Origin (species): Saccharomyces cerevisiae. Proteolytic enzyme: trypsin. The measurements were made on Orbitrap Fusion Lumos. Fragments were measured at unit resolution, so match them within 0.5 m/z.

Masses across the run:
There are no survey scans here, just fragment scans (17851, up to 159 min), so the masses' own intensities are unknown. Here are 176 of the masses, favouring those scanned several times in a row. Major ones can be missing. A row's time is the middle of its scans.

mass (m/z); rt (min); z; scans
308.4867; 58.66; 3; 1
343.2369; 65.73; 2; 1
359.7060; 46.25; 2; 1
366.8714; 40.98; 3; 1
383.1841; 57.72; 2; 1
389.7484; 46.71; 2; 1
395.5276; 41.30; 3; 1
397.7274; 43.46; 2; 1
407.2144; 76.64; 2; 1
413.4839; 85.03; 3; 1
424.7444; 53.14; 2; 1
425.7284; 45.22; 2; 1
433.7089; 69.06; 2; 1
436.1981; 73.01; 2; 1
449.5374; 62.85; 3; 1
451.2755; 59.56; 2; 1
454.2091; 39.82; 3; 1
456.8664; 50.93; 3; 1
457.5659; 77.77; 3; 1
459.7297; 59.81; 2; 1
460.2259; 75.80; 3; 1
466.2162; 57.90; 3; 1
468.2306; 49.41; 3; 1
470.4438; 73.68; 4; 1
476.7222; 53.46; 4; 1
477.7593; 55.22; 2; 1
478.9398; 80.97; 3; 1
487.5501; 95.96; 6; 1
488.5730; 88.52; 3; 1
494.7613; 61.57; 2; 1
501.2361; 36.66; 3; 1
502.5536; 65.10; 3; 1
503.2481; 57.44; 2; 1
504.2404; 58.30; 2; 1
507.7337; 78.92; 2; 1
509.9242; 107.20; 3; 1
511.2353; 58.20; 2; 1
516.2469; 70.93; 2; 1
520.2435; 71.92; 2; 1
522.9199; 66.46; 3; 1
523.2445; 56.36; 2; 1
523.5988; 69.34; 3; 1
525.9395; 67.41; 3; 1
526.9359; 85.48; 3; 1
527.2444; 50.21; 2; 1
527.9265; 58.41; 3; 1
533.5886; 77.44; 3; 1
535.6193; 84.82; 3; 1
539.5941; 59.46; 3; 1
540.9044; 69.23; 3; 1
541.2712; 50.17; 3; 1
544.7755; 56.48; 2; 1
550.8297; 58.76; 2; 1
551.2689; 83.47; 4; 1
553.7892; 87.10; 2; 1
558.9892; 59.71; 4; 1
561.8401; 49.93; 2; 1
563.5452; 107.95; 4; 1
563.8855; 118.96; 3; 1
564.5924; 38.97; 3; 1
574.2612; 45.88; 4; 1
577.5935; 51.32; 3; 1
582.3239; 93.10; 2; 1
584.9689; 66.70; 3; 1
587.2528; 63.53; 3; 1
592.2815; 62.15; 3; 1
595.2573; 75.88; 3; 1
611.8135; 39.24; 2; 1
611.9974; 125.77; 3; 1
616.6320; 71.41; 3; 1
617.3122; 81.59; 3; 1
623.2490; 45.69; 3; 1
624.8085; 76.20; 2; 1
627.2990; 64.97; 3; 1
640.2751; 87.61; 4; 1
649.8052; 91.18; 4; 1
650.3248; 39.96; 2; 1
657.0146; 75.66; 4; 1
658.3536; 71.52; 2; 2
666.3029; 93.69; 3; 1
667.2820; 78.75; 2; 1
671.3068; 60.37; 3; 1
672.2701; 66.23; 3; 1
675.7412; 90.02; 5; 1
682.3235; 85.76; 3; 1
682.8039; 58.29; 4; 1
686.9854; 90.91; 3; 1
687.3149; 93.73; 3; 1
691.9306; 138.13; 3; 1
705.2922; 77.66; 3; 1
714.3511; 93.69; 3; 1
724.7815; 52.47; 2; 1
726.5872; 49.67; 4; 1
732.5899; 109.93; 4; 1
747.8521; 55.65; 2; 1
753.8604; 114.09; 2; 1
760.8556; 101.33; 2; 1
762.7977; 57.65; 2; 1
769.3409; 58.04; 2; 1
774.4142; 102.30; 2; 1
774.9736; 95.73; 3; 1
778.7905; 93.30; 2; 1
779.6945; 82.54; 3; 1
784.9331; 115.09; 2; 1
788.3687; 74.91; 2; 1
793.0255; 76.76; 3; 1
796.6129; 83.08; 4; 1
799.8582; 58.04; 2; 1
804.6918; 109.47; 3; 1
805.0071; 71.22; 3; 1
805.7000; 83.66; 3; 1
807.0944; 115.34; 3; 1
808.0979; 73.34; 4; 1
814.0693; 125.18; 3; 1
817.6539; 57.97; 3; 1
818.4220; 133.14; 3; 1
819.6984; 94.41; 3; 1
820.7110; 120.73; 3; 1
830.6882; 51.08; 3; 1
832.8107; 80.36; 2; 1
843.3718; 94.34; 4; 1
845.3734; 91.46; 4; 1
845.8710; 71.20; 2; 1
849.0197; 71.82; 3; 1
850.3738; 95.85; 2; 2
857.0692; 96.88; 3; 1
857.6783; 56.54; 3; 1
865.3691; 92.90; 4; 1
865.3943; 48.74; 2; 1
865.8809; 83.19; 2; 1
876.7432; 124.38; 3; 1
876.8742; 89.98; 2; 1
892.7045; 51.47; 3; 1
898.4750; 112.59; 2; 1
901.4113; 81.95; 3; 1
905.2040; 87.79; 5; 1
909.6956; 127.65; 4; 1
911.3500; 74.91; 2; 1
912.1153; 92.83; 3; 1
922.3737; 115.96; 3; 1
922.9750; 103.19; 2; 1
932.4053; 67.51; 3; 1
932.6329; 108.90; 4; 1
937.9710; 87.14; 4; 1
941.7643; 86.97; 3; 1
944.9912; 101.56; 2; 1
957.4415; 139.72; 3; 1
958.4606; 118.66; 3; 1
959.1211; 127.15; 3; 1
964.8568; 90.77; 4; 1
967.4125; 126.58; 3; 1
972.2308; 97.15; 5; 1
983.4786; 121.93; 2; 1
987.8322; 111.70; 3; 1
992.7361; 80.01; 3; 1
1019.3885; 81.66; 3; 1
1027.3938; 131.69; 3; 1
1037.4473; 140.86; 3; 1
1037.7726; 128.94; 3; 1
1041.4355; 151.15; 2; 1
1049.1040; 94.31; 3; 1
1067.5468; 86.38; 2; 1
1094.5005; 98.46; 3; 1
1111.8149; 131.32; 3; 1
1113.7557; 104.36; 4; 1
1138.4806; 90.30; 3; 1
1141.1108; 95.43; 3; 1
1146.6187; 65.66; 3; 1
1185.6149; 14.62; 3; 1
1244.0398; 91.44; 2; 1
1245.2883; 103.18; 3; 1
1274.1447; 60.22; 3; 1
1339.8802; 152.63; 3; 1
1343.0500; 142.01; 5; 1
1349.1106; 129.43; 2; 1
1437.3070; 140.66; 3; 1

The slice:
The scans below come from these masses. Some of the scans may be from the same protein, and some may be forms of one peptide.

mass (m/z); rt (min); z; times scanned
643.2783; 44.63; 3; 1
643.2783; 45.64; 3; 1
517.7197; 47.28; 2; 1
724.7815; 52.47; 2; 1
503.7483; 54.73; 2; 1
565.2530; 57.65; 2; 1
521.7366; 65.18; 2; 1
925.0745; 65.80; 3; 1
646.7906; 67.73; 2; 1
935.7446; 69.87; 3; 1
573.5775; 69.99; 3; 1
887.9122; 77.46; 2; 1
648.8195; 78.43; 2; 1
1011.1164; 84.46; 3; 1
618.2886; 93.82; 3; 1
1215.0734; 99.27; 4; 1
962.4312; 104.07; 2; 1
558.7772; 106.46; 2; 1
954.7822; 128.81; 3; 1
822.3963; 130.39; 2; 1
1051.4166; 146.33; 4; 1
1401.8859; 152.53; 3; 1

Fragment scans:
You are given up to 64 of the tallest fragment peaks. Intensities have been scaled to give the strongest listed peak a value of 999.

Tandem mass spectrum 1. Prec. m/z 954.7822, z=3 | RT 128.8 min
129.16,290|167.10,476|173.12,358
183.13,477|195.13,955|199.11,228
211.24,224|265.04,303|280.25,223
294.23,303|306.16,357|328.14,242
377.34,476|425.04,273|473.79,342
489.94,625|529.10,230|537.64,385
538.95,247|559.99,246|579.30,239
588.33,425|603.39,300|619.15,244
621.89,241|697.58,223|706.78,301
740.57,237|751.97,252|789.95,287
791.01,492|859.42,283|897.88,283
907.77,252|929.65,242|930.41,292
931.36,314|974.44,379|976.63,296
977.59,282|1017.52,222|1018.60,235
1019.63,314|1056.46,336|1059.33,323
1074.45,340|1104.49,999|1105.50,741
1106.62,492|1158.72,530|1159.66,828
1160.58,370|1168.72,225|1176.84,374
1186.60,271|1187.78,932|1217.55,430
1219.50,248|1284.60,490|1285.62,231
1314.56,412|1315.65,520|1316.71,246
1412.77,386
Peak annotations: 306.16 -> y2, 930.41 -> y7, 1017.52 -> y8, 1104.49 -> y9, 1217.55 -> y10, 1314.56 -> y11, 789.95 -> y13^2, 294.23 -> b2, 588.33 -> b4, 859.42 -> b7, 473.79 -> b8^2, 1074.45 -> b9, 1284.60 -> b11, 603.39 -> b5-H3PO4, 425.04 -> b8-H3PO4^2, 976.63 -> b9-H3PO4, 1056.46 -> b9-H2O, 1186.60 -> b11-H3PO4, 1018.60 -> b19-H3PO4^2, 129.16 -> a1, 537.64 -> b10-H3PO4^2 or b9^2, 1105.50 -> y9 M+1, 1285.62 -> b11 M+1
Proposed sequence: RHT(ph)IITGSQPLPS(ph)PISSSNFFEMR - 95%
From: Serine/threonine-protein kinase SKY1 (SKY1, Q03656)

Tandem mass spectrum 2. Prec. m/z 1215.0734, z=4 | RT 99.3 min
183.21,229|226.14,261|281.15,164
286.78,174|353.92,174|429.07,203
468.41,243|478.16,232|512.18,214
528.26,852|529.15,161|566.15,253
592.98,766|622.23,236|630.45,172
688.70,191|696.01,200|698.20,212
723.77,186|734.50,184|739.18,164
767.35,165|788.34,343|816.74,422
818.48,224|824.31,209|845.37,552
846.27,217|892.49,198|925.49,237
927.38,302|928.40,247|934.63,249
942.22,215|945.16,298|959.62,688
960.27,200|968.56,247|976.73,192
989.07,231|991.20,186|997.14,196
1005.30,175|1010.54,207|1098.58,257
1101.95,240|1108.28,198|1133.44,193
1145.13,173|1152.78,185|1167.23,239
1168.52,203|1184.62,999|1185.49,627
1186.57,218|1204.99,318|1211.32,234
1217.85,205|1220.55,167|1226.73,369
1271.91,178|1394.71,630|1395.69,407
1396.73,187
Peak annotations: nothing assigned
Proposed sequence: unassigned

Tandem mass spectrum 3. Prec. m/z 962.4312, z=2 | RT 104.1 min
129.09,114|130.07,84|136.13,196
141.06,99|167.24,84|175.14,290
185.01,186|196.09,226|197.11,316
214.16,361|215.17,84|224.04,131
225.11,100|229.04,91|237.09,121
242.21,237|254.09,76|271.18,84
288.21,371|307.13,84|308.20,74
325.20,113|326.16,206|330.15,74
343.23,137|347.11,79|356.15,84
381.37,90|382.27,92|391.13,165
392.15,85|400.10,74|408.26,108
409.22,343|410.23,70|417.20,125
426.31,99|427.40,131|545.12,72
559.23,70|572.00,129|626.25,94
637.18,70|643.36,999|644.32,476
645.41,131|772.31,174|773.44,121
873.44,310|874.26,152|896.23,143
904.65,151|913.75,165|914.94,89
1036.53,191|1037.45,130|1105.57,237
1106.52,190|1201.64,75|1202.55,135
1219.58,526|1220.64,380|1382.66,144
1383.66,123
Peak annotations: 175.14 -> y1, 288.21 -> y2, 417.20 -> y3, 643.36 -> y5, 772.31 -> y6, 873.44 -> y7, 1036.53 -> y8, 242.21 -> b2, 343.23 -> b3, 271.18 -> y2-NH3, 400.10 -> y3-NH3, 626.25 -> y5-NH3, 1105.57 -> y9-H3PO4, 1219.58 -> y10-H3PO4, 1382.66 -> y11-H3PO4, 325.20 -> b3-H2O, 326.16 -> b3-NH3, 426.31 -> b4-H2O, 214.16 -> a2, 913.75 -> precursor-H3PO4^2, 136.13 -> imm Y, 644.32 -> y5 M+1, 874.26 -> y7 M+1, 1037.45 -> y8 M+1, 1106.52 -> y9-H3PO4 M+1, 1220.64 -> y10-H3PO4 M+1, 1383.66 -> y11-H3PO4 M+1
Proposed sequence: QLTTYNS(ph)YTEPEELR - 95%
From: Protein FMP27, mitochondrial (FMP27, Q06179)

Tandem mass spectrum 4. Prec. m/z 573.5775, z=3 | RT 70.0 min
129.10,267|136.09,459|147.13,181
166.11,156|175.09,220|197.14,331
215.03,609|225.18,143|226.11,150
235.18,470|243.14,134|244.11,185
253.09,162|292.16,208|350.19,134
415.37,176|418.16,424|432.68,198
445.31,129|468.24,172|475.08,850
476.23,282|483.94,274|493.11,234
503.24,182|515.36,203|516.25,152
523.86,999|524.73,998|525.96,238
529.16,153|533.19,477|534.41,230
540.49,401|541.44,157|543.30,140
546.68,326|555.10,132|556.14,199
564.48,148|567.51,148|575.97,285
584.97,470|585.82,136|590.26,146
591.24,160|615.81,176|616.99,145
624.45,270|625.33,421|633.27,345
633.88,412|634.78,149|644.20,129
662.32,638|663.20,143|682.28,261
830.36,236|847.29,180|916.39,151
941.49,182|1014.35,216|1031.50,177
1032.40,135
Peak annotations: 175.09 -> y1, 418.16 -> y3, 533.19 -> y4, 662.32 -> y5, 847.29 -> y7, 1014.35 -> y8, 633.88 -> y10^2, 682.28 -> y11^2, 493.11 -> y12^3, 243.14 -> b2, 590.26 -> b5, 529.16 -> b9^2, 644.20 -> y5-H2O, 916.39 -> y8-H3PO4, 225.18 -> b2-H2O, 215.03 -> a2, 584.97 -> y10-H3PO4^2 or b10-H2O^2, 540.49 -> precursor-H3PO4^3, 663.20 -> y5 M+1
Proposed sequence: ELLPHDS(ph)GQEDNER - 99%
From: Pre-mRNA-splicing factor CEF1 (CEF1, Q03654)

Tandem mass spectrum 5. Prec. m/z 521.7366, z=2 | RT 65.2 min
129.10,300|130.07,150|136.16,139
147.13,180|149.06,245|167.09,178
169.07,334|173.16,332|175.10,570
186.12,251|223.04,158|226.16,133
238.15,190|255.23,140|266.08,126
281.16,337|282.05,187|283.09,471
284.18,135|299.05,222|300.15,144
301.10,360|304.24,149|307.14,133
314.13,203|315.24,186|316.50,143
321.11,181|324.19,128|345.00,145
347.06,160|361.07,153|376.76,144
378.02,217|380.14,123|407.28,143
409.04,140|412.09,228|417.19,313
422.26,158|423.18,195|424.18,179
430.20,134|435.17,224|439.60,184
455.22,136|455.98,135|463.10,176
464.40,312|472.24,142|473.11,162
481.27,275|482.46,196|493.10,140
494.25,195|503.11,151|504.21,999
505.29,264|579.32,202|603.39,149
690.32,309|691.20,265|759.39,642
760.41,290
Peak annotations: 175.10 -> y1, 304.24 -> y2, 417.19 -> y3, 504.21 -> y4, 603.39 -> y5, 690.32 -> y6, 186.12 -> b2, 759.39 -> y7-H3PO4, 169.07 -> b2-NH3, 505.29 -> y4 M+1, 760.41 -> y7-H3PO4 M+1
Proposed sequence: GQS(ph)SVSLER - 90%; or GQSS(ph)VSLER - 5%
From: Protein ECM30 (ECM30, Q06673)

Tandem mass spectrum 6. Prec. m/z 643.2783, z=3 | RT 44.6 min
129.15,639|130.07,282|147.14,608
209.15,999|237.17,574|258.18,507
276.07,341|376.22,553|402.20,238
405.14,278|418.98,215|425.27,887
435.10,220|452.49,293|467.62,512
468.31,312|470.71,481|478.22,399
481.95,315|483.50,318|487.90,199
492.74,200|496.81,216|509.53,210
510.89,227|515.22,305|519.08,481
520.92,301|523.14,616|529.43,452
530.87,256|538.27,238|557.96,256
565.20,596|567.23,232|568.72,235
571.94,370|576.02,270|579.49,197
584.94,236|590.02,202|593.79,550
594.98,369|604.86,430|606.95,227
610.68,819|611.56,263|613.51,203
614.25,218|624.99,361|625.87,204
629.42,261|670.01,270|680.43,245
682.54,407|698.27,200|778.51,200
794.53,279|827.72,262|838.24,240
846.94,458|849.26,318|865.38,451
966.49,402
Peak annotations: 147.14 -> y1, 276.07 -> y2, 478.22 -> y4, 565.20 -> y5, 680.43 -> y6, 865.38 -> y8, 966.49 -> y9, 237.17 -> b2, 567.23 -> b5, 849.26 -> b7, 425.27 -> b7^2, 481.95 -> b8^2, 624.99 -> b11^2, 682.54 -> b12^2, 129.15 -> y1-H2O, 376.22 -> b7-H3PO4^2, 576.02 -> b11-H3PO4^2, 209.15 -> a2, 483.50 -> b9-H3PO4^2 or y9^2, 519.08 -> b10-H3PO4^2 or b15-H3PO4^3, 610.68 -> precursor-H3PO4^3
Proposed sequence: HVSRSS(ph)DITANDSSDEK - 40%; or HVS(ph)RSSDITANDSSDEK - 30%; or HVSRS(ph)SDITANDSSDEK - 25%
From: Serine/threonine-protein kinase SKY1 (SKY1, Q03656)

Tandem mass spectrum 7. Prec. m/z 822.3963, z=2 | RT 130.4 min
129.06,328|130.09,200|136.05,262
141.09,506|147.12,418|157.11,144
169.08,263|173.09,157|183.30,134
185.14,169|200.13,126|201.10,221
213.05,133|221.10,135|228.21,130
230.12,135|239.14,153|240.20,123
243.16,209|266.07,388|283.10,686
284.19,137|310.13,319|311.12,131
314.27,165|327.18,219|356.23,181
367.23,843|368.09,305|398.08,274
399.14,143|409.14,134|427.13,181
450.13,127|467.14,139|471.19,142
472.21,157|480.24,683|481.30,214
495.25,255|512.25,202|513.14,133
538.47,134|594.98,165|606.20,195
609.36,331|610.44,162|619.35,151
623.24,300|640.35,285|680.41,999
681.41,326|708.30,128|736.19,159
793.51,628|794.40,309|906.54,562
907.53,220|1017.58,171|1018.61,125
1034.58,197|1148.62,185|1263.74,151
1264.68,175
Peak annotations: 147.12 -> y1, 310.13 -> y2, 367.23 -> y3, 480.24 -> y4, 609.36 -> y5, 680.41 -> y6, 793.51 -> y7, 906.54 -> y8, 1034.58 -> y9, 1148.62 -> y10, 1263.74 -> y11, 129.06 -> y1-H2O, 169.08 -> b2-H3PO4, 283.10 -> b3-H3PO4, 512.25 -> b5-H3PO4, 640.35 -> b6-H3PO4, 239.14 -> a2, 136.05 -> imm Y, 368.09 -> y3 M+1, 481.30 -> y4 M+1, 610.44 -> y5 M+1, 681.41 -> y6 M+1, 794.40 -> y7 M+1, 907.53 -> y8 M+1
Proposed sequence: S(ph)VNDNQLLAEIGYK - 99%
From: GABA-specific permease (UGA4, P32837)

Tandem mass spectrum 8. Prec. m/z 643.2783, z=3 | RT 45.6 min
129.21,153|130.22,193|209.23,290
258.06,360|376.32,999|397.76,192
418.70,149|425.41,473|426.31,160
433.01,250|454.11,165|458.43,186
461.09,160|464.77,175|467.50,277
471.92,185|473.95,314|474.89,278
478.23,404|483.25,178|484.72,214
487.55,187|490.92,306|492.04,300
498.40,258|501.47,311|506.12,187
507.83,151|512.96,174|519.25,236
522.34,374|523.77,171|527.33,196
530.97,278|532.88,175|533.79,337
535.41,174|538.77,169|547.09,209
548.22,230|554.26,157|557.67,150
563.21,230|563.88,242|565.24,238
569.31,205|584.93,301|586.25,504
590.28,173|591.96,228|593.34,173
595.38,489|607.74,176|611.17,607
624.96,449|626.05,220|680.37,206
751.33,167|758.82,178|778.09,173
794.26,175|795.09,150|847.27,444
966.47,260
Peak annotations: 478.23 -> y4, 565.24 -> y5, 680.37 -> y6, 794.26 -> y7, 397.76 -> y7^2, 966.47 -> y9, 425.41 -> b7^2, 624.96 -> b11^2, 129.21 -> y1-H2O, 548.22 -> y5-NH3, 751.33 -> b7-H3PO4, 376.32 -> b7-H3PO4^2, 483.25 -> b9-H3PO4^2, 778.09 -> b15-H3PO4^2, 209.23 -> a2, 433.01 -> b8-H3PO4^2 or y8^2
Proposed sequence: HVSRSS(ph)DITANDSSDEK - 35%; or HVS(ph)RSSDITANDSSDEK - 35%; or HVSRS(ph)SDITANDSSDEK - 25%
From: Serine/threonine-protein kinase SKY1 (SKY1, Q03656)

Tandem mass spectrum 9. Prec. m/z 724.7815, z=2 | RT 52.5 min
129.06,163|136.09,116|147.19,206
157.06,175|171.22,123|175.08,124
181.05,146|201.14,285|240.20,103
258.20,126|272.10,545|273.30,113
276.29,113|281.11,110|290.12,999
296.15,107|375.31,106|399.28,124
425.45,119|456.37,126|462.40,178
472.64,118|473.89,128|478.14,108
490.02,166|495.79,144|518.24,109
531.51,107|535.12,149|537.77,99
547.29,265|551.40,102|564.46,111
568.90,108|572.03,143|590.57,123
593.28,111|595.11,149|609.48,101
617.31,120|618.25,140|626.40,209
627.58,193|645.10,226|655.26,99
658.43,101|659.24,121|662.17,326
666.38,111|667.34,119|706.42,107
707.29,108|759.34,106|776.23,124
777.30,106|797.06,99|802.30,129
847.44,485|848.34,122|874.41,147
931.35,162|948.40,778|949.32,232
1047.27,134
Peak annotations: 276.29 -> y2, 478.14 -> y4, 645.10 -> y5, 874.41 -> y7, 175.08 -> b2, 290.12 -> b3, 129.06 -> y1-H2O, 258.20 -> y2-H2O, 547.29 -> y5-H3PO4, 662.17 -> y6-H3PO4, 776.23 -> y7-H3PO4, 847.44 -> y8-H3PO4, 948.40 -> y9-H3PO4, 157.06 -> b2-H2O, 272.10 -> b3-H2O, 375.31 -> a4, 147.19 -> y1 or a2, 848.34 -> y8-H3PO4 M+1, 949.32 -> y9-H3PO4 M+1
Proposed sequence: SSDITANDS(ph)SDEK - 85%; or SSDITANDSS(ph)DEK - 15%
From: Serine/threonine-protein kinase SKY1 (SKY1, Q03656)

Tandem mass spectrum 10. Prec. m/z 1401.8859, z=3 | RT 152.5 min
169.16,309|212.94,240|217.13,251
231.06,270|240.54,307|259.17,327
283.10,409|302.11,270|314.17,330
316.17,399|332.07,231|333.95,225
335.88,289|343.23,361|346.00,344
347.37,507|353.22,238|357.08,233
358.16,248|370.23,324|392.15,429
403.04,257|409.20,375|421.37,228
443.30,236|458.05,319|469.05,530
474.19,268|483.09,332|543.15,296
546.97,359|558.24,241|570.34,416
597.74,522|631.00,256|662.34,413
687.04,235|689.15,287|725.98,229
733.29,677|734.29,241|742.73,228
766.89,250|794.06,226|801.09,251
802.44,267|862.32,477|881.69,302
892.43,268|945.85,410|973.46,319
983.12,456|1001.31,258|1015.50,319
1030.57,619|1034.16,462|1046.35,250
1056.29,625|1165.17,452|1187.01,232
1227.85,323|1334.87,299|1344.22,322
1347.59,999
Peak annotations: 347.37 -> y3, 662.34 -> y6, 733.29 -> y7, 862.32 -> y8, 316.17 -> b3, 1347.59 -> y13-H3PO4, 734.29 -> y7 M+1
Proposed sequence: ADEFDSFPAASAAAAEEEEDDDVDLFGS(ph)DDEEADAEAEK as its M+1 isotope - 55%
From: Elongation factor 1-beta (EFB1, P32471), if the peptide is right

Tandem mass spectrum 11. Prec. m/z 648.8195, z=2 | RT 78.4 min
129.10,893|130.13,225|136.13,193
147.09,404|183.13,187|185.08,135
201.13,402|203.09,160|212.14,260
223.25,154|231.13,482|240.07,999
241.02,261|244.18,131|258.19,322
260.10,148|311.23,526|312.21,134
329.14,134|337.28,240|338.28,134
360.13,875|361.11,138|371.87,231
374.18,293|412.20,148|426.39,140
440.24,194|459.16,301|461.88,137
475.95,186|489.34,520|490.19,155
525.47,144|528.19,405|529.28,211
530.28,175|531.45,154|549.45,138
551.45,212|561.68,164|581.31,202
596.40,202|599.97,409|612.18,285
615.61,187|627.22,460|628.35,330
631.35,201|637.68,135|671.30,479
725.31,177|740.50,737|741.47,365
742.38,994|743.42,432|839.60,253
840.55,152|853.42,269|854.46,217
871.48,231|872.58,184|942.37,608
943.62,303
Peak annotations: 147.09 -> y1, 725.31 -> y6, 231.13 -> b2, 360.13 -> b3, 459.16 -> b4, 671.30 -> b6, 129.10 -> y1-H2O, 740.50 -> y7-H3PO4, 839.60 -> y8-H3PO4, 203.09 -> a2, 599.97 -> precursor-H3PO4^2, 361.11 -> b3 M+1, 741.47 -> y7-H3PO4 M+1, 840.55 -> y8-H3PO4 M+1
Proposed sequence: DDEVLVVRGS(ph)K - 90%
From: Large ribosomal subunit protein uL24B (RPL26B, P53221) (or a close relative)

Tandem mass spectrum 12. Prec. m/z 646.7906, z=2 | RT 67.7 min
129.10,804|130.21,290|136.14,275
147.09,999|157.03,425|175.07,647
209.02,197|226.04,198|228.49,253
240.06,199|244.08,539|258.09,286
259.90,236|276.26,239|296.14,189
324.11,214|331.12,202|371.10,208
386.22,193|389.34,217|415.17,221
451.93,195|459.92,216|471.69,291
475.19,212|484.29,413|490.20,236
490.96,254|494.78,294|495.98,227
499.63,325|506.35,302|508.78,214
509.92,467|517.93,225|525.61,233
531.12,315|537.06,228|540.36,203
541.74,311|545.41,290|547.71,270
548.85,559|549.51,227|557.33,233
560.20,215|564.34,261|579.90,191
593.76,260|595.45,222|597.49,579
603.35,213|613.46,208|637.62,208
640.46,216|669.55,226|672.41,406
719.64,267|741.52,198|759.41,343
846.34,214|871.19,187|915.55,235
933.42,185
Peak annotations: 276.26 -> y2, 389.34 -> y3, 490.20 -> y4, 603.35 -> y5, 175.07 -> b2, 129.10 -> y1-H2O, 672.41 -> y6-H3PO4, 759.41 -> y7-H3PO4, 846.34 -> y8-H3PO4, 933.42 -> y9-H3PO4, 157.03 -> b2-H2O, 244.08 -> b3-H2O, 331.12 -> b4-H2O, 147.09 -> y1 or a2, 597.49 -> precursor-H3PO4^2
Proposed sequence: SSSSSSS(ph)ITLEK - 75%; or SSSSSS(ph)SITLEK - 20%
From: Protein ECM30 (ECM30, Q06673)

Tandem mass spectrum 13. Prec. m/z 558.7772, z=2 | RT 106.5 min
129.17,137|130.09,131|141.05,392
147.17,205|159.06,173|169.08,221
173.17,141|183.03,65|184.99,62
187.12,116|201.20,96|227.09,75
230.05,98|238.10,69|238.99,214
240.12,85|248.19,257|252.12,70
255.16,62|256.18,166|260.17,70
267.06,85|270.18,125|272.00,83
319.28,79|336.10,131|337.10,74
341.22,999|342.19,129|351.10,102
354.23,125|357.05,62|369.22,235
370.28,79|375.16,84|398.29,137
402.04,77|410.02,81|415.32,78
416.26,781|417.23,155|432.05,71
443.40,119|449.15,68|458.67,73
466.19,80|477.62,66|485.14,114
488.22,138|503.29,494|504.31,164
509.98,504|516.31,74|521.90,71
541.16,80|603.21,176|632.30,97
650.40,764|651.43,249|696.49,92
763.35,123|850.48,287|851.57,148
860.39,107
Peak annotations: 147.17 -> y1, 248.19 -> y2, 319.28 -> y3, 416.26 -> y4, 503.29 -> y5, 252.12 -> y5^2, 650.40 -> y6, 763.35 -> y7, 850.48 -> y8, 267.06 -> b2, 354.23 -> b3, 129.17 -> y1-H2O, 398.29 -> y4-H2O, 169.08 -> b2-H3PO4, 256.18 -> b3-H3PO4, 336.10 -> b3-H2O, 369.22 -> b4-H3PO4, 449.15 -> b4-H2O, 516.31 -> b5-H3PO4, 509.98 -> precursor-H3PO4^2, 370.28 -> b4-H3PO4 M+1, 417.23 -> y4 M+1, 504.31 -> y5 M+1, 651.43 -> y6 M+1, 851.57 -> y8 M+1
Proposed sequence: S(ph)VSLFSPATK - 95%
From: Negative regulator of sporulation PMD1 (PMD1, P32634)

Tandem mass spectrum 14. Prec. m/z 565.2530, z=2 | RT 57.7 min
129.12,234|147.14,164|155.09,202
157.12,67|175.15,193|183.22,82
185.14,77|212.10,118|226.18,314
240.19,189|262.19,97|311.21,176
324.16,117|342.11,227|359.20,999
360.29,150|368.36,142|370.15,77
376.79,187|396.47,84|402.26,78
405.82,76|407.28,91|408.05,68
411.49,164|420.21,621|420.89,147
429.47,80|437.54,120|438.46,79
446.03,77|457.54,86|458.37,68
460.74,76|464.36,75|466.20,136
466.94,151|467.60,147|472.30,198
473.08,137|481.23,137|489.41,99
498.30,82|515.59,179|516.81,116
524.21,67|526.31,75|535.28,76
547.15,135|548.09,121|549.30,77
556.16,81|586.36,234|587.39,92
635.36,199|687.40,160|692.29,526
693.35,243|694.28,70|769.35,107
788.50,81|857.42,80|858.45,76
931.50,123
Peak annotations: 175.15 -> y1, 262.19 -> y2, 359.20 -> y3, 472.30 -> y4, 586.36 -> y5, 687.40 -> y6, 788.50 -> y7, 342.11 -> b3, 157.12 -> b2-H3PO4, 324.16 -> b3-H2O, 526.31 -> b5-H2O, 857.42 -> b9-H3PO4 or y8-H2O, 556.16 -> precursor-H2O^2, 360.29 -> y3 M+1, 587.39 -> y5 M+1
Proposed sequence: SS(ph)STTNIPSR - 45%; or S(ph)SSTTNIPSR - 35%; or SSS(ph)TTNIPSR - 15%
From: Flocculation suppression protein (SFL1, P20134)

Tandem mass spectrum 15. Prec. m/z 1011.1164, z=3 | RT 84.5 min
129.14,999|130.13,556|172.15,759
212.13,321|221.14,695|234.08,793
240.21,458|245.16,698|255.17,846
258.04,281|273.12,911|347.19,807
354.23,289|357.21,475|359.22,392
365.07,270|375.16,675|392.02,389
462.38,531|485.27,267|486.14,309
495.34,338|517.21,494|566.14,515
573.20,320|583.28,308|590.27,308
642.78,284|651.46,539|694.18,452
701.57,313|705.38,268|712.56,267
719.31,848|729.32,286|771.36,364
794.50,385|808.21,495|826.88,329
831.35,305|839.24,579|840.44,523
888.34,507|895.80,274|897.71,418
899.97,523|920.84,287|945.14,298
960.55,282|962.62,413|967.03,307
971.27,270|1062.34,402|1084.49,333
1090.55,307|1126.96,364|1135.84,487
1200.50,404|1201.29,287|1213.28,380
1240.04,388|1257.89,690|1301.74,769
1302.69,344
Peak annotations: 234.08 -> y2, 347.19 -> y3, 462.38 -> y4, 590.27 -> y5, 719.31 -> y6, 960.55 -> y8, 1301.74 -> y11, 920.84 -> y23^3, 172.15 -> b2, 273.12 -> b3, 895.80 -> b23^3, 129.14 -> y1-H2O, 245.16 -> a3, 1302.69 -> y11 M+1
Proposed sequence: GNTFDEES(ph)GQAQKEEPDEKIEQDISK - 80%; or GNT(ph)FDEESGQAQKEEPDEKIEQDISK - 10%
From: Uncharacterized membrane protein YDR090C (YDR090C, Q03193)

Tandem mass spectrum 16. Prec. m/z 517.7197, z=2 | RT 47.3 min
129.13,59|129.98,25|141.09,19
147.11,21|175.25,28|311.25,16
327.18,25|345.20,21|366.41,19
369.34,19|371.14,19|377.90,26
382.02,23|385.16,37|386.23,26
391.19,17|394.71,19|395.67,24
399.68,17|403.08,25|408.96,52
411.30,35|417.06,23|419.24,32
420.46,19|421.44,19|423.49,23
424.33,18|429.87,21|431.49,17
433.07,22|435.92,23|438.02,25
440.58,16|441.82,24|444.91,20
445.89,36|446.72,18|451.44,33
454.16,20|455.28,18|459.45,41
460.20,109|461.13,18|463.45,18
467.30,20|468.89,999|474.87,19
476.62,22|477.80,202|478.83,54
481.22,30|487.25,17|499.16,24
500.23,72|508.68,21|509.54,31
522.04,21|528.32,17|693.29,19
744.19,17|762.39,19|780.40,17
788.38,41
Peak annotations: 175.25 -> y1, 345.20 -> b3, 459.45 -> b4, 327.18 -> b3-H2O, 528.32 -> b5-H3PO4, 762.39 -> b7-H3PO4, 468.89 -> precursor-H3PO4^2
Proposed sequence: MGRNS(ph)FSR - 40%; or SST(ph)LPGLS(ph)I - 10%

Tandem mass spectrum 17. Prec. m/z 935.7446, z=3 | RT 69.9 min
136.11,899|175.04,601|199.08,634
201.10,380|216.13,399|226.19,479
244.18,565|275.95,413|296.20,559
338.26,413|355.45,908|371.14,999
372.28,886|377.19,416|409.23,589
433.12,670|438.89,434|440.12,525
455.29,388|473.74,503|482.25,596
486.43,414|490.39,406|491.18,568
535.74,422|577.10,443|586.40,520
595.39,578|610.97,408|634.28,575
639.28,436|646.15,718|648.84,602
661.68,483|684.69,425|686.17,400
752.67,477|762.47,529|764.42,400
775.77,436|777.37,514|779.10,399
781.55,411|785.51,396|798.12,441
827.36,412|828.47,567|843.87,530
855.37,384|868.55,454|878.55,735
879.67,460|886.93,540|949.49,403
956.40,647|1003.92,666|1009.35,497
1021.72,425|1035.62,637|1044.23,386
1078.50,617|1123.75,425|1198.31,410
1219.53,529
Peak annotations: 777.37 -> y7, 878.55 -> y8, 949.49 -> y9, 1078.50 -> y10, 296.20 -> b3, 409.23 -> b4, 595.39 -> b6, 879.67 -> y8 M+1
Proposed sequence: SAHLADT(ph)STDASISC(cam)EEATSSQEAKK as its M+1 isotope - 20%; or SAHLADTSTDASIS(ph)C(cam)EEATSSQEAKK as its M+1 isotope - 20%; or SAHLADTS(ph)TDASISC(cam)EEATSSQEAKK as its M+1 isotope - 20%; or SAHLADTST(ph)DASISC(cam)EEATSSQEAKK as its M+1 isotope - 15%
From: Serine/threonine-protein kinase SKY1 (SKY1, Q03656), if the peptide is right

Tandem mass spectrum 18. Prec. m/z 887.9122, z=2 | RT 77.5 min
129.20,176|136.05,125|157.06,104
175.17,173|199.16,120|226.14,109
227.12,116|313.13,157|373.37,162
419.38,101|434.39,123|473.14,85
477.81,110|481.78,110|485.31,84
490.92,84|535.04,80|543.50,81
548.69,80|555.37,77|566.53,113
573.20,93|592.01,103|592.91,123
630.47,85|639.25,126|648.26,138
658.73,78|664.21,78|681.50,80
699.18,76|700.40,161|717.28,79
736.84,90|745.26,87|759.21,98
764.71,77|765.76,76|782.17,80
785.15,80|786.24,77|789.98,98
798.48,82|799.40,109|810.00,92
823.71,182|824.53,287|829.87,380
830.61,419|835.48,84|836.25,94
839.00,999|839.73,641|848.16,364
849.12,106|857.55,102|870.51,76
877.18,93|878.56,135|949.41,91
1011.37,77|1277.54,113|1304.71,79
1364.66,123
Peak annotations: 175.17 -> y1, 373.37 -> y3, 700.40 -> y6, 799.40 -> y7, 1277.54 -> y11, 1364.66 -> y12, 810.00 -> y14^2, 157.06 -> y1-H2O, 485.31 -> y4-NH3, 630.47 -> y11-H2O^2, 717.28 -> y13-H3PO4^2, 226.14 -> b2-H2O, 227.12 -> b2-NH3, 313.13 -> b3-H3PO4, 648.26 -> b6-H3PO4, 1304.71 -> b12-H3PO4, 129.20 -> a1, 839.00 -> precursor-H3PO4^2
Proposed sequence: RSS(ph)SFTETVPTEPTR - 65%; or RS(ph)SSFTETVPTEPTR - 15%; or RSSS(ph)FTETVPTEPTR - 5%; or RSSSFTET(ph)VPTEPTR - 5%
From: Negative regulator of sporulation PMD1 (PMD1, P32634)

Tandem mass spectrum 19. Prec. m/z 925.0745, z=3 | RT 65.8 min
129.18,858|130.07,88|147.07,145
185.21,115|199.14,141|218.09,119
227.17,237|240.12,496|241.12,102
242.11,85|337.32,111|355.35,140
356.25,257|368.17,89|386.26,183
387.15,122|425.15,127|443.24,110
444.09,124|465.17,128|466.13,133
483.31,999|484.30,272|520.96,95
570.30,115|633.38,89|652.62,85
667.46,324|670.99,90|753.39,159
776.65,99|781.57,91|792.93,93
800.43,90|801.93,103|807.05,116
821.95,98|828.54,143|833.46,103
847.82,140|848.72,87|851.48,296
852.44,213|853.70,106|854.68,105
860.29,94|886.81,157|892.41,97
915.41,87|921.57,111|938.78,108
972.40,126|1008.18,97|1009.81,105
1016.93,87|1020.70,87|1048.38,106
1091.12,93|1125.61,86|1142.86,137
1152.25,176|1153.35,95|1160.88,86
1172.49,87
Peak annotations: 147.07 -> y1, 218.09 -> y2, 386.26 -> y4, 483.31 -> y5, 570.30 -> y6, 667.46 -> y7, 851.48 -> y9, 355.35 -> b3, 129.18 -> y1-H2O, 833.46 -> y9-H2O, 240.12 -> b2-H2O, 892.41 -> precursor-H3PO4^3
Proposed sequence: KEPEES(ph)VEENTSKTSS(ph)PSPSPPAAK - 15%; or KEPEES(ph)VEENTSKTS(ph)SPSPSPPAAK - 15%; or KEPEESVEENTSKTS(ph)S(ph)PSPSPPAAK - 10%; or KEPEESVEENTSKT(ph)SS(ph)PSPSPPAAK - 10%
From: Ubiquitin carboxyl-terminal hydrolase 3 (UBP3, Q01477), if the peptide is right

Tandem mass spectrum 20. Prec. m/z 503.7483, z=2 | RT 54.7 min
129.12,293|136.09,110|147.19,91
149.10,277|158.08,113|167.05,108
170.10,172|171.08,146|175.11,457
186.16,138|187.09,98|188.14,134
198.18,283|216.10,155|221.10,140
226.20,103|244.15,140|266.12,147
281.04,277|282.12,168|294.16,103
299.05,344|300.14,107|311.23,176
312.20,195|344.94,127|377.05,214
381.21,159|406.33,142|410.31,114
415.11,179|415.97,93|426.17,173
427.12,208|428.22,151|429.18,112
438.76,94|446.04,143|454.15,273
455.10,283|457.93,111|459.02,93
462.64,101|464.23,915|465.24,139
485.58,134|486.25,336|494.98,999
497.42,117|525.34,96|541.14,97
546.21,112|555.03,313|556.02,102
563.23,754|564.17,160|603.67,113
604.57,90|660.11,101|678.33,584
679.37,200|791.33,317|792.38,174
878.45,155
Peak annotations: 175.11 -> y1, 377.05 -> y3, 464.23 -> y4, 563.23 -> y5, 678.33 -> y6, 791.33 -> y7, 878.45 -> y8, 216.10 -> b2, 158.08 -> y1-NH3, 546.21 -> y5-NH3, 311.23 -> b3-H2O, 312.20 -> b3-NH3, 426.17 -> b4-H2O, 427.12 -> b4-NH3, 525.34 -> b5-H2O, 188.14 -> a2, 494.98 -> precursor-H2O^2, 465.24 -> y4 M+1, 564.17 -> y5 M+1, 679.37 -> y6 M+1, 792.38 -> y7 M+1
Proposed sequence: QSLDVSSDR - 99%
From: Large ribosomal subunit protein uL24B (RPL26B, P53221) (or a close relative)

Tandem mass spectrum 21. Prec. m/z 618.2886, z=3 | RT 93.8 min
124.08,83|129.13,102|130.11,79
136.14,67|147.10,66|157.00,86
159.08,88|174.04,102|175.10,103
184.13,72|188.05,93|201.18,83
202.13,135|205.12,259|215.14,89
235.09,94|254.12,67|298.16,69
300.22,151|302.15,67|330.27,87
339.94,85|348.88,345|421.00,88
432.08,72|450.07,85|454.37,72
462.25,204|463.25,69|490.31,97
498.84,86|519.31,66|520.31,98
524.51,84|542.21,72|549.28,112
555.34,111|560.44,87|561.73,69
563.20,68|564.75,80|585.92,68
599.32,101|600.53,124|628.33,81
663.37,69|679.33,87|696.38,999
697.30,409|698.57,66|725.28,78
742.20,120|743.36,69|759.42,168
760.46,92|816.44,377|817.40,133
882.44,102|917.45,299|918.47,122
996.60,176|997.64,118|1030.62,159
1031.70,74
Peak annotations: 175.10 -> y1, 462.25 -> y4, 599.32 -> y5, 300.22 -> y5^2, 696.38 -> y6, 348.88 -> y6^2, 882.44 -> y8, 996.60 -> y9, 498.84 -> y9^2, 555.34 -> y10^2, 202.13 -> b2, 679.33 -> y6-NH3, 663.37 -> y12-H3PO4^2, 184.13 -> b2-H2O, 298.16 -> b3-H2O, 759.42 -> b7-H3PO4, 174.04 -> a2, 463.25 -> y4 M+1, 697.30 -> y6 M+1, 760.46 -> b7-H3PO4 M+1, 997.64 -> y9 M+1
Proposed sequence: NSNNS(ph)FLNSVPHSVTR - 95%
From: Serine/threonine-protein kinase SKY1 (SKY1, Q03656)

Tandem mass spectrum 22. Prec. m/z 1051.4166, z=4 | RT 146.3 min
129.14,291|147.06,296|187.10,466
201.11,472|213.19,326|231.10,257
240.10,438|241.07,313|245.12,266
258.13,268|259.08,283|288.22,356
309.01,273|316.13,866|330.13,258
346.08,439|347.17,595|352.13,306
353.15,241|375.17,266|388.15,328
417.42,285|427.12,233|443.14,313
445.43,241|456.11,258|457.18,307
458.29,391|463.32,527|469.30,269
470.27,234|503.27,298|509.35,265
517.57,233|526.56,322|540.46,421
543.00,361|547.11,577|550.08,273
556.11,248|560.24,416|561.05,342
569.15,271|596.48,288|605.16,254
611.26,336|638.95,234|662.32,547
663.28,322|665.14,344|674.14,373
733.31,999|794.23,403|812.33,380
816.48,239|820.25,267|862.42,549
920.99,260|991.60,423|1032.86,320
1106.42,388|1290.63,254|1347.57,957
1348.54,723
Peak annotations: 147.06 -> y1, 347.17 -> y3, 662.32 -> y6, 733.31 -> y7, 862.42 -> y8, 991.60 -> y9, 1106.42 -> y10, 611.26 -> y11^2, 187.10 -> b2, 316.13 -> b3, 463.32 -> b4, 665.14 -> b6, 812.33 -> b7, 129.14 -> y1-H2O, 258.13 -> y2-H2O, 259.08 -> y2-NH3, 330.13 -> y3-NH3, 1290.63 -> y12-H3PO4, 1347.57 -> y13-H3PO4, 560.24 -> b5-H2O, 288.22 -> a3, 1348.54 -> y13-H3PO4 M+1
Proposed sequence: ADEFDSFPAASAAAAEEEEDDDVDLFGS(ph)DDEEADAEAEK - 85%
From: Elongation factor 1-beta (EFB1, P32471)

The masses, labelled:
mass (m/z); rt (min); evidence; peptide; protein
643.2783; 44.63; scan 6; HVSRSS(ph)DITANDSSDEK (site uncertain); SKY1
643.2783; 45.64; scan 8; HVSRSS(ph)DITANDSSDEK (site uncertain); SKY1
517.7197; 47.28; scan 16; MGRNS(ph)FSR (only a guess); -
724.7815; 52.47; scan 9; SSDITANDS(ph)SDEK (site uncertain); SKY1
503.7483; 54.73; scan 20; QSLDVSSDR; RPL26B (or a close relative)
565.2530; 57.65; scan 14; SS(ph)STTNIPSR (site uncertain); SFL1
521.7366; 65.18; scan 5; GQS(ph)SVSLER (site uncertain); ECM30
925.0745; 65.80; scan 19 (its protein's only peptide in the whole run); KEPEES(ph)VEENTSKTSS(ph)PSPSPPAAK (only a guess); UBP3, if the peptide is right (rests on one peptide)
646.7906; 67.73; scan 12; SSSSSSS(ph)ITLEK (site uncertain); ECM30
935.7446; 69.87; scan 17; SAHLADT(ph)STDASISC(cam)EEATSSQEAKK as its M+1 isotope (only a guess); SKY1, if the peptide is right
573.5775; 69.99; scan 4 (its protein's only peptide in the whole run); ELLPHDS(ph)GQEDNER; CEF1 (rests on one peptide)
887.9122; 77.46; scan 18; RSS(ph)SFTETVPTEPTR (site uncertain); PMD1
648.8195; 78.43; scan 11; DDEVLVVRGS(ph)K; RPL26B (or a close relative)
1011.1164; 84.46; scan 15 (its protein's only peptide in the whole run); GNTFDEES(ph)GQAQKEEPDEKIEQDISK (site uncertain); YDR090C (rests on one peptide)
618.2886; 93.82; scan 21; NSNNS(ph)FLNSVPHSVTR; SKY1
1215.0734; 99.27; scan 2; unassigned; -
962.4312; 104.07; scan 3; QLTTYNS(ph)YTEPEELR; FMP27
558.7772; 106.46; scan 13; S(ph)VSLFSPATK; PMD1
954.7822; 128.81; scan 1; RHT(ph)IITGSQPLPS(ph)PISSSNFFEMR; SKY1
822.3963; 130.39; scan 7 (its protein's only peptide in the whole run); S(ph)VNDNQLLAEIGYK; UGA4 (rests on one peptide)
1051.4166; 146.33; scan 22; ADEFDSFPAASAAAAEEEEDDDVDLFGS(ph)DDEEADAEAEK; EFB1
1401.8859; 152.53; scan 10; ADEFDSFPAASAAAAEEEEDDDVDLFGS(ph)DDEEADAEAEK as its M+1 isotope (uncertain); EFB1, if the peptide is right

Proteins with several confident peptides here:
- Scans 1, 6, 8, 9 and 21: 4 peptides of Serine/threonine-protein kinase SKY1 (SKY1, Q03656). These scans cover residues 330-346, 381-404 and 441-456 of its 742 residues. Scan 17 may belong here too.
- Scans 5 and 12: 2 peptides of Protein ECM30 (ECM30, Q06673). These scans cover residues 1051-1059 and 1103-1114 of its 1274 residues.
- Scans 11 and 20: 2 peptides of Large ribosomal subunit protein uL24B (RPL26B, P53221). These scans cover residues 4-12 and 53-63 of its 127 residues. Each could also come from a close relative.
- Scans 13 and 18: 2 peptides of Negative regulator of sporulation PMD1 (PMD1, P32634). These scans cover residues 1307-1316 and 1353-1367 of its 1753 residues.